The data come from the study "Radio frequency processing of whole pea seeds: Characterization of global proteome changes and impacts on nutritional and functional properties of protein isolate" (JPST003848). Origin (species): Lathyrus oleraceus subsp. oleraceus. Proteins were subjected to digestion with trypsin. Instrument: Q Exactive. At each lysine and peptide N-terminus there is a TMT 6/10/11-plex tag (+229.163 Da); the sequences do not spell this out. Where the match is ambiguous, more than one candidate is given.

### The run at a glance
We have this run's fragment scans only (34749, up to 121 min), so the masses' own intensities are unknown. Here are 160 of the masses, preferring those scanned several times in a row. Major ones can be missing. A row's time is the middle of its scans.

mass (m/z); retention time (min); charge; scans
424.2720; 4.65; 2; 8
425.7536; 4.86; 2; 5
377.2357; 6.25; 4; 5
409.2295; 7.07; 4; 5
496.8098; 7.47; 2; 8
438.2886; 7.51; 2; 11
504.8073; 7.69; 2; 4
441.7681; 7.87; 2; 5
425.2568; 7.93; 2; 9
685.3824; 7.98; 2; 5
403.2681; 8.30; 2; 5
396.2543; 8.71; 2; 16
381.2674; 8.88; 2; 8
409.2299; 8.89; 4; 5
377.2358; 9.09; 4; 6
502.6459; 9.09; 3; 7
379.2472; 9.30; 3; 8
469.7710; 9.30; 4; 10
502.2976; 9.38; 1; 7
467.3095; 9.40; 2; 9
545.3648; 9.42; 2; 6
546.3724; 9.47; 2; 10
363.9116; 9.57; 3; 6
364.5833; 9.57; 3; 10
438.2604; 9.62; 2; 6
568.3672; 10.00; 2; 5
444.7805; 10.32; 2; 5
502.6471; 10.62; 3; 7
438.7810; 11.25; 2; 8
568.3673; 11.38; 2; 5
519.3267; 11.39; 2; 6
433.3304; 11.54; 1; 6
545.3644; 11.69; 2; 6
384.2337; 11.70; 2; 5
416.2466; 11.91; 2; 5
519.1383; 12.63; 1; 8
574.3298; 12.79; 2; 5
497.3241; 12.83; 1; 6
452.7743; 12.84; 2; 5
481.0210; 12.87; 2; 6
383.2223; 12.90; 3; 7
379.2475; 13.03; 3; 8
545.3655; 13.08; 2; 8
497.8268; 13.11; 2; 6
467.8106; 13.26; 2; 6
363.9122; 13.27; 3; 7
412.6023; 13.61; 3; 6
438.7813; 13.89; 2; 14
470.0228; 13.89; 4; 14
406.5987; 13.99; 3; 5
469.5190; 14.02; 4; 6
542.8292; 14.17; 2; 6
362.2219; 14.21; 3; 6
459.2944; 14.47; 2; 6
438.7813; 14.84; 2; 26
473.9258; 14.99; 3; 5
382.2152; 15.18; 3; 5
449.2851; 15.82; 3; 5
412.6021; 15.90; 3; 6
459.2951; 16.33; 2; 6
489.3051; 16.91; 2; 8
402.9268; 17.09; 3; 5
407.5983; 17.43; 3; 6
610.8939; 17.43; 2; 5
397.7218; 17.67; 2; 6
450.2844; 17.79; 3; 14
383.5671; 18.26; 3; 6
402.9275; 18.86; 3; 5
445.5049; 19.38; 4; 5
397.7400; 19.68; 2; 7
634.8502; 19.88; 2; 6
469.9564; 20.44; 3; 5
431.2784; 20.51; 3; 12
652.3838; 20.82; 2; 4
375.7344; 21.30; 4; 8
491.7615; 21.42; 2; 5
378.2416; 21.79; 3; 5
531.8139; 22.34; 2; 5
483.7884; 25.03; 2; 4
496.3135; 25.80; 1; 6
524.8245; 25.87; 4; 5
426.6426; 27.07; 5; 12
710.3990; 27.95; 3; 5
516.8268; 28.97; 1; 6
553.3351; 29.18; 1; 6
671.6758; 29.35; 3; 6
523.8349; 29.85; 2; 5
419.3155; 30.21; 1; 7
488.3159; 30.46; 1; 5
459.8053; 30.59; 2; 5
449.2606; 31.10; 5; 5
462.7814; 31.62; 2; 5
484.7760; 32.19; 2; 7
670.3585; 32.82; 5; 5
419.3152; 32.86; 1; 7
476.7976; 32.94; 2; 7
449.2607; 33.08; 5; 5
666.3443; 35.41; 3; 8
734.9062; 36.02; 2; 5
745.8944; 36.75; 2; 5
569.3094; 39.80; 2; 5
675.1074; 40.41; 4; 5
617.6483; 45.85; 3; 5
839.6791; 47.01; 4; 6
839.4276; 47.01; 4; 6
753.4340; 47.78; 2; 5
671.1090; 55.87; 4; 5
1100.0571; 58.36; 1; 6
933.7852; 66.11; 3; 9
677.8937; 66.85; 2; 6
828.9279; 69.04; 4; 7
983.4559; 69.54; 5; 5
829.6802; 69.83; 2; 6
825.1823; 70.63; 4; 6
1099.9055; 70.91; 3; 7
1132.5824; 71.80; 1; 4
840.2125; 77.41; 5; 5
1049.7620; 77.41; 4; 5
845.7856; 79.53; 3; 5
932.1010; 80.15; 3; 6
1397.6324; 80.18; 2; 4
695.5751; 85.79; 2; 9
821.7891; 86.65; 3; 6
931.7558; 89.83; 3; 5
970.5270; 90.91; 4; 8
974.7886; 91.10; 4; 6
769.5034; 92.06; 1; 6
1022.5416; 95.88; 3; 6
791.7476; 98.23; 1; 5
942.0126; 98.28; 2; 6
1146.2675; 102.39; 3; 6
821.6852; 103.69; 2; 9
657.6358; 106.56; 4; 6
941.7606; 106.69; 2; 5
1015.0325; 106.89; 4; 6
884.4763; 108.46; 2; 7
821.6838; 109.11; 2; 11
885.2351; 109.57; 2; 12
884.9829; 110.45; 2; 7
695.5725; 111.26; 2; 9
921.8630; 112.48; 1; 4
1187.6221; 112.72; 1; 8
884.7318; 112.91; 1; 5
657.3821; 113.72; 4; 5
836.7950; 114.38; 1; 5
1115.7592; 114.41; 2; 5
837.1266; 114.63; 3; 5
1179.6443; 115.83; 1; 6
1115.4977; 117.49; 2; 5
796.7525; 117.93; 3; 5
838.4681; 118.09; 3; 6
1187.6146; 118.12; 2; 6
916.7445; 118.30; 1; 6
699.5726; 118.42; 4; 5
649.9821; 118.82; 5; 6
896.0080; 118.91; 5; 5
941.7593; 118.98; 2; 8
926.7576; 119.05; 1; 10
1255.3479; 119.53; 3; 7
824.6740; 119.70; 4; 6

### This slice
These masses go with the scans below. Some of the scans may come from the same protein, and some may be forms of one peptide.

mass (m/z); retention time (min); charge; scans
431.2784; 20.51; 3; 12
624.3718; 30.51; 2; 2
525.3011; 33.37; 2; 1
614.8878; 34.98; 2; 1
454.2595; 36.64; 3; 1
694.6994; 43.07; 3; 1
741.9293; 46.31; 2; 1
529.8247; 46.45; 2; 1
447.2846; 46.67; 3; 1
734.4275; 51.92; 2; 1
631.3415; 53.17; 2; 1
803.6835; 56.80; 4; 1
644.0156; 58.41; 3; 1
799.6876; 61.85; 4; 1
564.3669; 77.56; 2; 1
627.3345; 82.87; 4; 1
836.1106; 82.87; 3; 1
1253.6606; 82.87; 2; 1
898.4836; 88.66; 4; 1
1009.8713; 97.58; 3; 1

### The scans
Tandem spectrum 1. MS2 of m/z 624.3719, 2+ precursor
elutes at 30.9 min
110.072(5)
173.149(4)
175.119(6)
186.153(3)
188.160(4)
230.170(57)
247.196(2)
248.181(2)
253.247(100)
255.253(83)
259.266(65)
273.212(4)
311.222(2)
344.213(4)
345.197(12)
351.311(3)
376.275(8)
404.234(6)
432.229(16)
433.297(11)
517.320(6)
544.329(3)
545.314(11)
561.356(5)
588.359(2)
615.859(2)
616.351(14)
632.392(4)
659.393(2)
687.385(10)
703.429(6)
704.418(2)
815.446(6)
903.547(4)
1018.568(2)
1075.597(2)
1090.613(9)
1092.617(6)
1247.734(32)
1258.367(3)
Labelled peaks: y1 +K at 376.28 | y2 +G at 433.30 | y3 +Q at 561.36 | y4 +A at 632.39 | y5 +A at 703.43 | y7 +SI at 903.55 | b1 +D at 345.20 | b2 +S at 432.23 | b3 +I at 545.31 | b4 +A at 616.35 | b5 +A at 687.39 | b6 +Q at 815.45 | y3-NH3 at 544.33 | a2 at 404.23 | a3 at 517.32 | a4 at 588.36 | a5 at 659.39 | precursor-NH3²⁺ at 615.86 | precursor at 1247.73 | cleaved tag at 230.17
Peptide matches:
1. DSIAAQGK: confident

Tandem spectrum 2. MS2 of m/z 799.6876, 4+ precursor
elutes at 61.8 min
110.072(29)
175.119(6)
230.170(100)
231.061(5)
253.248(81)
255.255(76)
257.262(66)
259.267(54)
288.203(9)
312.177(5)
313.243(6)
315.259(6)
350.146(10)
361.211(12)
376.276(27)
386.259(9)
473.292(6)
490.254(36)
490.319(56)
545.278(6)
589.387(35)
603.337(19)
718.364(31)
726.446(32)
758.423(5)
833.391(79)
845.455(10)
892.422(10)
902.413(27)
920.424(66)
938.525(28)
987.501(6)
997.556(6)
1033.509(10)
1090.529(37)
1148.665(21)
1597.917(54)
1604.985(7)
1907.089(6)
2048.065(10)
Labelled peaks: y1 +K at 376.28 | y2 +N at 490.32 | y3 +V at 589.39 | y4 +H at 726.45 | y6 +PD at 938.53 | y8 +PL at 1148.67 | y10 +VK at 1604.99 | b1 +M at 361.21 | b2 +E at 490.25 | b3 +I at 603.34 | b4 +D at 718.36 | b5 +D at 833.39 | b6 +S at 920.42 | b7 +I at 1033.51 | b8 +G at 1090.53 | b15 at 2048.07 | y2-NH3 at 473.29 | b6-H2O at 902.41 | a6 at 892.42 | internal-DD at 231.06 | internal-PDH at 350.15 | imm H at 110.07 | cleaved tag at 230.17
Peptide matches:
1. MEIDDSIGLSGEDVKPLPDHVNK: confident

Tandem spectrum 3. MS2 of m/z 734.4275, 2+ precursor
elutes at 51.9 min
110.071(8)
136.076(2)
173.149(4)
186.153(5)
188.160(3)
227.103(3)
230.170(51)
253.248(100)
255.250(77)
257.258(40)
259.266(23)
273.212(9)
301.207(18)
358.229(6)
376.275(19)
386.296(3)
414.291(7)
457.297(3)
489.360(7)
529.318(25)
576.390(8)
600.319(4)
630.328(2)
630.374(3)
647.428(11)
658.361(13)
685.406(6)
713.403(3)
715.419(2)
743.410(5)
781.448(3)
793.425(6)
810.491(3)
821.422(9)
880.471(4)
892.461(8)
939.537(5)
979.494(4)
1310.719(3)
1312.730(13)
Labelled peaks: y1 +K at 376.28 | y2 +L at 489.36 | y3 +S at 576.39 | y4 +A at 647.43 | y5 +Y at 810.49 | y6 +E at 939.54 | b1 +A at 301.21 | b2 +I at 414.29 | b3 +D at 529.32 | b4 +E at 658.36 | b5 +Y at 821.42 | b6 +A at 892.46 | b7 +S at 979.49 | a1 at 273.21 | a2 at 386.30 | a5 at 793.43 | imm Y at 136.08 | cleaved tag at 230.17
Peptide matches:
1. AIDEYASLK: confident

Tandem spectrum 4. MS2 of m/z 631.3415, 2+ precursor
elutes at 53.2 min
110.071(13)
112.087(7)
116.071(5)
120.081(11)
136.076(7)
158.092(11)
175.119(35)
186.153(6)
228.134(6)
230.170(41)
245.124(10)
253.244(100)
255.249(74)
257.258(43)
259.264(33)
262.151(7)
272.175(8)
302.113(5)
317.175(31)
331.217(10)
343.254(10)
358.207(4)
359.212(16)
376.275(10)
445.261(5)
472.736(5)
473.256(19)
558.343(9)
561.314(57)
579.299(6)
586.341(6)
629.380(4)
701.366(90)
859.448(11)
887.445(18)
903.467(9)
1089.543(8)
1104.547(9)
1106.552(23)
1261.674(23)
Labelled peaks: y1 +R at 175.12 | y2 +S at 262.15 | y4 +WL at 561.31 | y7 +NLD at 903.47 | b1 +E at 359.21 | b2 +N at 473.26 | b3 +L at 586.34 | b4 +D at 701.37 | b5 +W at 887.45 | y1-NH3 at 158.09 | y2-NH3 at 245.12 | y3-NH3 at 358.21 | a1 at 331.22 | a2 at 445.26 | a3 at 558.34 | a5 at 859.45 | precursor at 1261.67 | imm R-NH3 at 112.09 | cleaved tag at 230.17
Peptide matches:
1. ENLDWLSR: confident

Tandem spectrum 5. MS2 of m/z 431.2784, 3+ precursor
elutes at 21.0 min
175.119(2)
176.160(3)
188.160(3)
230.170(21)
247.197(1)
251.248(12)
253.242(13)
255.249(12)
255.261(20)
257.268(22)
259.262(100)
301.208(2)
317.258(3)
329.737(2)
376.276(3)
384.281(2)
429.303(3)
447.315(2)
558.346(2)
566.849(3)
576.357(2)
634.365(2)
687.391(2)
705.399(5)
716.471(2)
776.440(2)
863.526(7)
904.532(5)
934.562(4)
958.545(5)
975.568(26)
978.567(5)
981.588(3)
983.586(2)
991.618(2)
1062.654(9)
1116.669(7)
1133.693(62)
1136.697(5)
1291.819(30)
Labelled peaks: none made
Peptide matches: not identified

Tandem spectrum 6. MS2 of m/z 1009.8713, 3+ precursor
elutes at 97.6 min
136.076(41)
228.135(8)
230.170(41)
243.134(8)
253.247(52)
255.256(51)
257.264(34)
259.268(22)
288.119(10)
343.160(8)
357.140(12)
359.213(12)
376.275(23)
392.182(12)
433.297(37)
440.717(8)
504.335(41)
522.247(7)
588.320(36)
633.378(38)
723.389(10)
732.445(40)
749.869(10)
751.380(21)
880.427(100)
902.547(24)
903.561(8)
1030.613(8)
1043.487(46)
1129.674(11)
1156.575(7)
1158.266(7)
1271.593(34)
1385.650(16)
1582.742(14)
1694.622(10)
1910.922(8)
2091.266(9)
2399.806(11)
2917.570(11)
Labelled peaks: y1 +K at 376.28 | y2 +G at 433.30 | y3 +A at 504.34 | y4 +E at 633.38 | y5 +V at 732.45 | y7 +GI at 902.55 | y8 +Q at 1030.61 | y9 +V at 1129.67 | b1 +E at 359.21 | b4 +AGT at 588.32 | b5 +Y at 751.38 | b6 +E at 880.43 | b7 +Y at 1043.49 | b8 +L at 1156.58 | b9 +D at 1271.59 | b10 +N at 1385.65 | b12-NH3 at 1582.74 | a5 at 723.39 | internal-NI at 228.14 | internal-EL at 243.13 | internal-TGE at 288.12 | internal-LDN at 343.16 | internal-YLD at 392.18 | imm Y at 136.08 | cleaved tag at 230.17
Peptide matches:
1. EAGTYEYLDNITGELVQGIVEAGK: confident

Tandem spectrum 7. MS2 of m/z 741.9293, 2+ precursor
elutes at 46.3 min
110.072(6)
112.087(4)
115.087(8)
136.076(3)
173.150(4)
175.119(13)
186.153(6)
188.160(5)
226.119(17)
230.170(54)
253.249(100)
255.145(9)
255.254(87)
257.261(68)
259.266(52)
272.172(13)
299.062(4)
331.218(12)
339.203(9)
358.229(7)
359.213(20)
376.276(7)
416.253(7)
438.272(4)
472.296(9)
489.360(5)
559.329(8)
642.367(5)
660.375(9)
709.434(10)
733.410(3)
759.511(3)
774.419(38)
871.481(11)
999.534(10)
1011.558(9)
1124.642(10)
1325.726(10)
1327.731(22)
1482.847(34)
Labelled peaks: y1 +R at 175.12 | y2 +P at 272.17 | y6 at 709.43 | y9 +STN at 1011.56 | y10 +L at 1124.64 | b1 +E at 359.21 | b2 +L at 472.30 | b3 +S at 559.33 | b4 +T at 660.38 | b5 +N at 774.42 | b7 +PQ at 999.53 | y2-NH3 at 255.15 | b4-H2O at 642.37 | a1 at 331.22 | precursor-NH3²⁺ at 733.41 | precursor at 1482.85 | internal-PQL at 339.20 | internal-PQLV at 438.27 | imm R-NH3 at 112.09 | cleaved tag at 230.17
Peptide matches:
1. ELSTNPQLVPR: confident

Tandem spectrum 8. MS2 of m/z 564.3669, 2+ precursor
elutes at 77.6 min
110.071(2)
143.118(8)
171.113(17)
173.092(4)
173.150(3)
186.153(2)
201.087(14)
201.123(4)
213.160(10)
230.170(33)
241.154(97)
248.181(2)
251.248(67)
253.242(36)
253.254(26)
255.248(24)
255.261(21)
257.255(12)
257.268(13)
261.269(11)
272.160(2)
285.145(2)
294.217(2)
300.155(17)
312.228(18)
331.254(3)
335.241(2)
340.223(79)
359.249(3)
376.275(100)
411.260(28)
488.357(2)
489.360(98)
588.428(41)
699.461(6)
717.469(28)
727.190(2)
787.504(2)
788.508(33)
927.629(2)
Labelled peaks: none made
Peptide matches: no peptide assigned

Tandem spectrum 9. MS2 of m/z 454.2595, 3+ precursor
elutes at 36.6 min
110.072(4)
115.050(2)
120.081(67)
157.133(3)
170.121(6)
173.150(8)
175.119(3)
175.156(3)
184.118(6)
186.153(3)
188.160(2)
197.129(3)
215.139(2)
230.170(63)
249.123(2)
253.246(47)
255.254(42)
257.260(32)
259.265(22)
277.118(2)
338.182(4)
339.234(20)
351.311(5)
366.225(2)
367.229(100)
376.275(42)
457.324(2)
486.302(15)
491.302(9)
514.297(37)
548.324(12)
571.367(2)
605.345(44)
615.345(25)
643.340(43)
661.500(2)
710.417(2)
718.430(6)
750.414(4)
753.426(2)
Labelled peaks: y1 +K at 376.28 | y2 +D at 491.30 | y3 +G at 548.32 | y4 +G at 605.35 | y5 +I at 718.43 | b1 +H at 367.23 | b1²⁺ at 184.12 | b2 +F at 514.30 | b3 +E at 643.34 | a1 at 339.23 | a2 at 486.30 | a3 at 615.35 | internal-GG at 115.05 | internal-FE-CO at 249.12 | internal-FE at 277.12 | imm H at 110.07 | imm F at 120.08 | cleaved tag at 230.17
Peptide matches:
1. HFEIGGDK: confident

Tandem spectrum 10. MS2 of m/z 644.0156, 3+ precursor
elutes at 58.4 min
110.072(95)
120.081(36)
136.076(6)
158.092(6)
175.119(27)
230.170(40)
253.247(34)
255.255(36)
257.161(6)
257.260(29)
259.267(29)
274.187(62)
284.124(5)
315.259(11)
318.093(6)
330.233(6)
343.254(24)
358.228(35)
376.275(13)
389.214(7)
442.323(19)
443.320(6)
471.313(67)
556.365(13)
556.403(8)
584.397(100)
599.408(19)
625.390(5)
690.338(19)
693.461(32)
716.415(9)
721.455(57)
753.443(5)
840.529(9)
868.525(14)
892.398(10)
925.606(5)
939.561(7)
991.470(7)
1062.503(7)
Labelled peaks: y1 +R at 175.12 | y2 +V at 274.19 | y3 +D at 389.21 | y6 +VSD at 690.34 | y8 +SD at 892.40 | y9 +V at 991.47 | y10 +A at 1062.50 | b1 +Q at 358.23 | b2 +L at 471.31 | b3 +L at 584.40 | b4 +H at 721.46 | b5 +F at 868.53 | b6 +A at 939.56 | y1-NH3 at 158.09 | y2-NH3 at 257.16 | a1 at 330.23 | a2 at 443.32 | a3 at 556.40 | a4 at 693.46 | a5 at 840.53 | internal-SDD at 318.09 | imm H at 110.07 | imm F at 120.08 | cleaved tag at 230.17
Peptide matches:
1. QLLHFAVSDVSDDVR: confident

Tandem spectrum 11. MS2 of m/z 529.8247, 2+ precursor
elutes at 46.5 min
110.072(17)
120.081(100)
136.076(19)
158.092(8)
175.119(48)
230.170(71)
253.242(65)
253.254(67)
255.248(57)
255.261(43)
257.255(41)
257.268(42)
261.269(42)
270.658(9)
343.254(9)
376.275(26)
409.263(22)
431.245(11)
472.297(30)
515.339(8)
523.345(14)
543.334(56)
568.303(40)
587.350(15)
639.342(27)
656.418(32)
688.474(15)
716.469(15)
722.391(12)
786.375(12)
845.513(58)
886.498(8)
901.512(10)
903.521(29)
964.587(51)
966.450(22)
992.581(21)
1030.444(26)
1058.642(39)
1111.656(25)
Labelled peaks: y1 +R at 175.12 | y5 at 587.35 | b1 +L at 343.25 | b2 +E at 472.30 | b3 +A at 543.33 | b4 +I at 656.42 | y1-NH3 at 158.09 | a3 at 515.34 | precursor at 1058.64 | cleaved tag at 230.17
Peptide matches:
1. LEAIVER: fairly confident

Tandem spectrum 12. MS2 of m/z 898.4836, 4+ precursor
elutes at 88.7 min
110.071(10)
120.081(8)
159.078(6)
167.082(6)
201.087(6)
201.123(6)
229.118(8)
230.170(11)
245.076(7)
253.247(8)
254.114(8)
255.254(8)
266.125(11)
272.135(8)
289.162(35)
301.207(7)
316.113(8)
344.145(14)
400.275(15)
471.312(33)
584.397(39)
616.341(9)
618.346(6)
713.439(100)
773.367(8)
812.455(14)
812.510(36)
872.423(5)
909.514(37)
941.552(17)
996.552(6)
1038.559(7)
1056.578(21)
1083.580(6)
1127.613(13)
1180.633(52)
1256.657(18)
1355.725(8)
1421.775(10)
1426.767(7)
Labelled peaks: y2 +NR at 289.16 | y5 +VLD at 616.34 | y7 +PV at 812.46 | y8 +P at 909.51 | y9 +S at 996.55 | y10 +S at 1083.58 | y11 +P at 1180.63 | y14 +GAI at 1421.78 | b1 +A at 301.21 | b2 +V at 400.28 | b3 +A at 471.31 | b4 +I at 584.40 | b5 +E at 713.44 | b6 +V at 812.51 | b7 +E at 941.55 | b8 +D at 1056.58 | b9 +A at 1127.61 | b10 +E at 1256.66 | b11 +V at 1355.73 | b12 +A at 1426.77 | y2-NH3 at 272.14 | b8-H2O at 1038.56 | internal-AE at 201.09 | internal-EV-CO at 201.12 | internal-EV at 229.12 | internal-ED at 245.08 | internal-AHG at 266.13 | internal-EDA at 316.11 | internal-VED at 344.15 | imm H at 110.07 | imm F at 120.08 | cleaved tag at 230.17
Peptide matches:
1. AVAIEVEDAEVAFTTSVAHGAIPSSPPVVLDNR: confident

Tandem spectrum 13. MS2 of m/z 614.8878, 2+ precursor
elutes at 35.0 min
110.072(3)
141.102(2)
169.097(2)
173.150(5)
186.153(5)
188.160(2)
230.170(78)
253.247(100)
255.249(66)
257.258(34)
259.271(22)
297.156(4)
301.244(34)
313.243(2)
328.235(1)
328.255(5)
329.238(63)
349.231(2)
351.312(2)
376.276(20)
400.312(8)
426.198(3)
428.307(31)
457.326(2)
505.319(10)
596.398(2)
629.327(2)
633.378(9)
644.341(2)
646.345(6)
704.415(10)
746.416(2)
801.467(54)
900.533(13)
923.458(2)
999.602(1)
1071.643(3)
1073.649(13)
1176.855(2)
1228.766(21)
Labelled peaks: y1 +K at 376.28 | y2 +E at 505.32 | y3 +Q at 633.38 | y4 +A at 704.42 | y5 +P at 801.47 | y6 +V at 900.53 | b1 +V at 329.24 | b2 +V at 428.31 | b4 +PA at 596.40 | a1 at 301.24 | a2 at 400.31 | precursor at 1228.77 | internal-PAQ at 297.16 | internal-PAQE at 426.20 | cleaved tag at 230.17
Peptide matches:
1. VVPAQEK: confident

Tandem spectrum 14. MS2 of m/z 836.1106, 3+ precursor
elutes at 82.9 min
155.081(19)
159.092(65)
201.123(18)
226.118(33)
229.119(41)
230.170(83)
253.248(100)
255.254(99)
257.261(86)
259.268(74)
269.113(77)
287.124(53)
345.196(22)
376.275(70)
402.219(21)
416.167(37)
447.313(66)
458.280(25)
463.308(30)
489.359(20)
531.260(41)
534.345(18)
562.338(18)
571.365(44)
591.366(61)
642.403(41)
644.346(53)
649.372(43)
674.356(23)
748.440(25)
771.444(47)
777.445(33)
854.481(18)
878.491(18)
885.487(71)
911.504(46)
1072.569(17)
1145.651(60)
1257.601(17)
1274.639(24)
Labelled peaks: y1 +K at 376.28 | y2 +A at 447.31 | y3 +D at 562.34 | y4 +S at 649.37 | y5 +V at 748.44 | b1 +D at 345.20 | b2 +L at 458.28 | b3 +L at 571.37 | b4 +A at 642.40 | b5 +E at 771.44 | b6 +N at 885.49 | imm W at 159.09 | cleaved tag at 230.17
Peptide matches:
1. DLLAENWSDISDAVVSDAK: confident

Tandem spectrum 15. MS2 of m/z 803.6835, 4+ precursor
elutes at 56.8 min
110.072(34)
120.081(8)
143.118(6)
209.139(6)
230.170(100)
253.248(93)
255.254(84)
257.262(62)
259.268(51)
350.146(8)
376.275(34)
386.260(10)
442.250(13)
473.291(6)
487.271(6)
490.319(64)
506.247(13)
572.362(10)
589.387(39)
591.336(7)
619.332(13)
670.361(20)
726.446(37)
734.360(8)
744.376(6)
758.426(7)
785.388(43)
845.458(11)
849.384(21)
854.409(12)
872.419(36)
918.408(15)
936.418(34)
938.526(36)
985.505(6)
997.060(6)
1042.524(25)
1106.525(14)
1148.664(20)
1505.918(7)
Compared with scan 2, the neutral mass is about 15.98 Da heavier. The peaks in common include scan 2's y1, y2, y3, y4, y6 and y8. Shifted by that mass: scan 2's b2 to 506.25, b3 to 619.33, b4 to 734.36, b5 to 849.38, b6 to 936.42.
Labelled peaks: y1 +K at 376.28 | y2 +N at 490.32 | y3 +V at 589.39 | y4 +H at 726.45 | y6 +PD at 938.53 | y8 +PL at 1148.66 | y9 +K at 1505.92 | y14²⁺ at 997.06 | b2 +M[Oxidation]E at 506.25 | b3 +I at 619.33 | b4 +D at 734.36 | b5 +D at 849.38 | b6 +S at 936.42 | b8 +IG at 1106.53 | y2-NH3 at 473.29 | y3-NH3 at 572.36 | b2-CH4SO at 442.25 | b4-CH4SO at 670.36 | b5-CH4SO at 785.39 | b6-CH4SO at 872.42 | b6-H2O at 918.41 | b7-CH4SO at 985.51 | b8-CH4SO at 1042.52 | a3 at 591.34 | internal-PDH at 350.15 | imm H at 110.07 | cleaved tag at 230.17
Peptide matches:
1. M[Oxidation]EIDDSIGLSGEDVKPLPDHVNK: confident

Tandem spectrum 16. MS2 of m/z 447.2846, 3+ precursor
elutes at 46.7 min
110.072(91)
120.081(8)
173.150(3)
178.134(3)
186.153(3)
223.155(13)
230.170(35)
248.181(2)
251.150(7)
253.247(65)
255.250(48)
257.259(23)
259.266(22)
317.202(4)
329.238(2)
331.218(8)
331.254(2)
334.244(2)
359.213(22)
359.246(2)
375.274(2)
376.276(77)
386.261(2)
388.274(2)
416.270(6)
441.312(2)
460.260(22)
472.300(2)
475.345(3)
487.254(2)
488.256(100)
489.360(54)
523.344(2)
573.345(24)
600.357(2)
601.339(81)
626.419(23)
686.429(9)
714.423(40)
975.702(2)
Labelled peaks: y1 +K at 376.28 | y2 +I at 489.36 | y3 +H at 626.42 | b1 +E at 359.21 | b2 +E at 488.26 | b3 +L at 601.34 | b4 +L at 714.42 | y1-NH3 at 359.25 | a1 at 331.22 | a2 at 460.26 | a3 at 573.35 | a4 at 686.43 | internal-LH-CO at 223.16 | internal-LH at 251.15 | imm H at 110.07 | cleaved tag at 230.17
Peptide matches:
1. EELLHIK: confident

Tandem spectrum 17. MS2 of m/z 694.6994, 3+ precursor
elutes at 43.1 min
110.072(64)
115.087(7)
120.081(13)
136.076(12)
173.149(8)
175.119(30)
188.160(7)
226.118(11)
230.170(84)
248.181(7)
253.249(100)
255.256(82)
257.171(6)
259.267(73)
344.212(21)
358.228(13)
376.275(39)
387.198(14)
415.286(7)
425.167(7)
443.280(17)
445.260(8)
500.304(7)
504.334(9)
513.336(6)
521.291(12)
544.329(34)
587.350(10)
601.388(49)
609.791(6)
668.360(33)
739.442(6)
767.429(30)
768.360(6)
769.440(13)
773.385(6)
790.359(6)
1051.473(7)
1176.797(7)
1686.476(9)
Labelled peaks: y1 +K at 376.28 | y2 +Q at 504.33 | y3 +P at 601.39 | b1 +Q at 358.23 | b2 +Y at 521.29 | b3 +F at 668.36 | b4 +V at 767.43 | imm H at 110.07 | imm F at 120.08 | imm Y at 136.08 | cleaved tag at 230.17
Peptide matches:
1. QYFVHM[Oxidation]DDTVPQK: leaning

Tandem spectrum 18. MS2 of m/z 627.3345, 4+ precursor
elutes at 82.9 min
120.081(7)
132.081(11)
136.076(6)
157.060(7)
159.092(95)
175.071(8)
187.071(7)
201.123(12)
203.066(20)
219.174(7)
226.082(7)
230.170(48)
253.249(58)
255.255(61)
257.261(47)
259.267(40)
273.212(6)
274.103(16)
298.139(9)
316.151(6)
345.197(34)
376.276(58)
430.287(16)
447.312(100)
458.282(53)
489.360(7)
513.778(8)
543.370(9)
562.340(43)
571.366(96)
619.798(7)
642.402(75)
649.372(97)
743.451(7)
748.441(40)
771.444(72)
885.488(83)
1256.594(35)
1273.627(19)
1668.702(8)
The same neutral mass as scan 14, at another charge and at about the same time. Recurring here: that scan's b4, b5, b6, y1, y2, y3, y4 and y5.
Labelled peaks: y1 +K at 376.28 | y2 +A at 447.31 | y3 +D at 562.34 | y4 +S at 649.37 | y5 +V at 748.44 | b1 +D at 345.20 | b2 +L at 458.28 | b3 +L at 571.37 | b4 +A at 642.40 | b5 +E at 771.44 | b6 +N at 885.49 | b9 +WSD at 1273.63 | b9-NH3 at 1256.59 | a2 at 430.29 | a3 at 543.37 | a5 at 743.45 | internal-SD-CO at 175.07 | internal-DA at 187.07 | internal-IS at 201.12 | internal-SD at 203.07 | internal-SDA at 274.10 | internal-SDI-H2O at 298.14 | internal-SDI at 316.15 | imm W at 159.09 | cleaved tag at 230.17
Peptide matches:
1. DLLAENWSDISDAVVSDAK: confident

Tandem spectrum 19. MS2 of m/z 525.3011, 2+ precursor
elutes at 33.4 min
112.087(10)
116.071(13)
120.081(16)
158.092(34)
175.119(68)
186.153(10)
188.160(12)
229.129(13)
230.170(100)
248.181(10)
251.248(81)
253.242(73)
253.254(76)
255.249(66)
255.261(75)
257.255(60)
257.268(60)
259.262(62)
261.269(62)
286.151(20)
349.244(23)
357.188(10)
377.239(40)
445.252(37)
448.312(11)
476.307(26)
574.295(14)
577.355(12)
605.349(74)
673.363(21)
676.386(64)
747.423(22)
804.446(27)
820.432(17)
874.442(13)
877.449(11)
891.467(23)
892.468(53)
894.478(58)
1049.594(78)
Labelled peaks: y1 +R at 175.12 | y5 at 445.25 | y6 +E at 574.30 | y7 +V at 673.36 | b1 +F at 377.24 | b2 +V at 476.31 | b3 +E at 605.35 | b4 +A at 676.39 | b5 +A at 747.42 | b6 +G at 804.45 | y1-NH3 at 158.09 | y2-NH3 at 229.13 | y3-NH3 at 286.15 | y4-NH3 at 357.19 | a1 at 349.24 | a2 at 448.31 | a3 at 577.36 | precursor at 1049.59 | imm R-NH3 at 112.09 | imm F at 120.08 | cleaved tag at 230.17
Peptide matches:
1. FVEAAGAR: confident

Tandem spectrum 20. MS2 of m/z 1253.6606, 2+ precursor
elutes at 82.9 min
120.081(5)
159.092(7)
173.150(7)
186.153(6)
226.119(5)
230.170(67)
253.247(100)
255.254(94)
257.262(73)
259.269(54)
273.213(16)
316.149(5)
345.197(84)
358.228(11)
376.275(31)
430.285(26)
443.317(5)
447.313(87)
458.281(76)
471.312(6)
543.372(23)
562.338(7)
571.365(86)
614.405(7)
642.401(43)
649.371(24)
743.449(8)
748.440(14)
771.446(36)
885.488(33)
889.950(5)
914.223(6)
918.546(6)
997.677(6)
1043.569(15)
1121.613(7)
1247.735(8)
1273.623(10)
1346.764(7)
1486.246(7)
Same neutral mass as scan 18, in a different charge state and at about the same time. The peaks in common include scan 18's b5, b6, b9, y1, y2, y3, y4 and y5.
Labelled peaks: y1 +K at 376.28 | y2 +A at 447.31 | y3 +D at 562.34 | y4 +S at 649.37 | y5 +V at 748.44 | y7 +AV at 918.55 | b1 +D at 345.20 | b2 +L at 458.28 | b3 +L at 571.37 | b4 +A at 642.40 | b5 +E at 771.45 | b6 +N at 885.49 | b9 +WSD at 1273.62 | a2 at 430.29 | a3 at 543.37 | a4 at 614.41 | a5 at 743.45 | internal-SDI at 316.15 | imm W at 159.09 | cleaved tag at 230.17
Peptide matches:
1. DLLAENWSDISDAVVSDAK: confident

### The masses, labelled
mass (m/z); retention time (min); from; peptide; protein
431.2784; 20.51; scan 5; no label; -
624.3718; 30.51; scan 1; DSIAAQGK; 40s ribosomal protein L44e (A0A9D4ZUE3)
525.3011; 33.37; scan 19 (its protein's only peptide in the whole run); FVEAAGAR; folate gamma-glutamyl hydrolase (A0A9D4X0Z7) (rests on one peptide)
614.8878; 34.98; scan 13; VVPAQEK; 26S proteasome non-ATPase regulatory subunit 1 homolog (A0A9D4ZTB4)
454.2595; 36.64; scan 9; HFEIGGDK; 40s ribosomal protein L44e (A0A9D4ZUE3)
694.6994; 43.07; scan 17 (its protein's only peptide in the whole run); QYFVHM[Oxidation]DDTVPQK (uncertain); PFK, if the peptide is right (rests on one peptide)
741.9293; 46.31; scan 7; ELSTNPQLVPR; Eukaryotic translation initiation factor isoform 4G-1 (A0A9D4X4U4)
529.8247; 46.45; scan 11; LEAIVER; 26S proteasome non-ATPase regulatory subunit 1 homolog (A0A9D4ZTB4)
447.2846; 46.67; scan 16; EELLHIK; Eukaryotic translation initiation factor isoform 4G-1 (A0A9D4X4U4)
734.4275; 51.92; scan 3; AIDEYASLK; 26S proteasome non-ATPase regulatory subunit 1 homolog (A0A9D4ZTB4)
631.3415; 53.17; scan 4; ENLDWLSR; 26S proteasome non-ATPase regulatory subunit 1 homolog (A0A9D4ZTB4)
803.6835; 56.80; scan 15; M[Oxidation]EIDDSIGLSGEDVKPLPDHVNK; Succinate dehydrogenase subunit 5, mitochondrial (A0A9D5A0T2)
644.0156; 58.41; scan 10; QLLHFAVSDVSDDVR; 26S proteasome non-ATPase regulatory subunit 1 homolog (A0A9D4ZTB4)
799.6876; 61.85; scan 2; MEIDDSIGLSGEDVKPLPDHVNK; Succinate dehydrogenase subunit 5, mitochondrial (A0A9D5A0T2)
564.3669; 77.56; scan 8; no label; -
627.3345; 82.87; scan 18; DLLAENWSDISDAVVSDAK; Succinate dehydrogenase subunit 5, mitochondrial (A0A9D5A0T2)
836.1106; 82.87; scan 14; DLLAENWSDISDAVVSDAK; Succinate dehydrogenase subunit 5, mitochondrial (A0A9D5A0T2)
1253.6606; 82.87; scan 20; DLLAENWSDISDAVVSDAK; Succinate dehydrogenase subunit 5, mitochondrial (A0A9D5A0T2)
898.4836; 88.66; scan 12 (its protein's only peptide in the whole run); AVAIEVEDAEVAFTTSVAHGAIPSSPPVVLDNR; 4-hydroxyphenylpyruvate dioxygenase (A0A9D5B8M1) (rests on one peptide)
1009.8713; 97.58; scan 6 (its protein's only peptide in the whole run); EAGTYEYLDNITGELVQGIVEAGK; glutamate-1-semialdehyde 2,1-aminomutase (A0A9D4WIQ7) (rests on one peptide)

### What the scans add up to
- Scans 1 and 9: 2 peptides of 40s ribosomal protein L44e (KIW84_072471, A0A9D4ZUE3). These scans cover residues 61-68 and 118-125 of its 133 residues.
- Scans 2, 14, 15, 18 and 20: 2 peptides of Succinate dehydrogenase subunit 5, mitochondrial (KIW84_060315, A0A9D5A0T2). These scans cover residues 91-109 and 147-169 of its 285 residues.
- Scans 3, 4, 10, 11 and 13: 5 peptides of 26S proteasome non-ATPase regulatory subunit 1 homolog (KIW84_070205, A0A9D4ZTB4). These scans cover residues 110-118, 135-141, 402-409, 616-630 and 922-928 of its 1005 residues.
- Scans 7 and 16: 2 peptides of Eukaryotic translation initiation factor isoform 4G-1 (KIW84_040287, A0A9D4X4U4). These scans cover residues 77-83 and 403-413 of its 772 residues.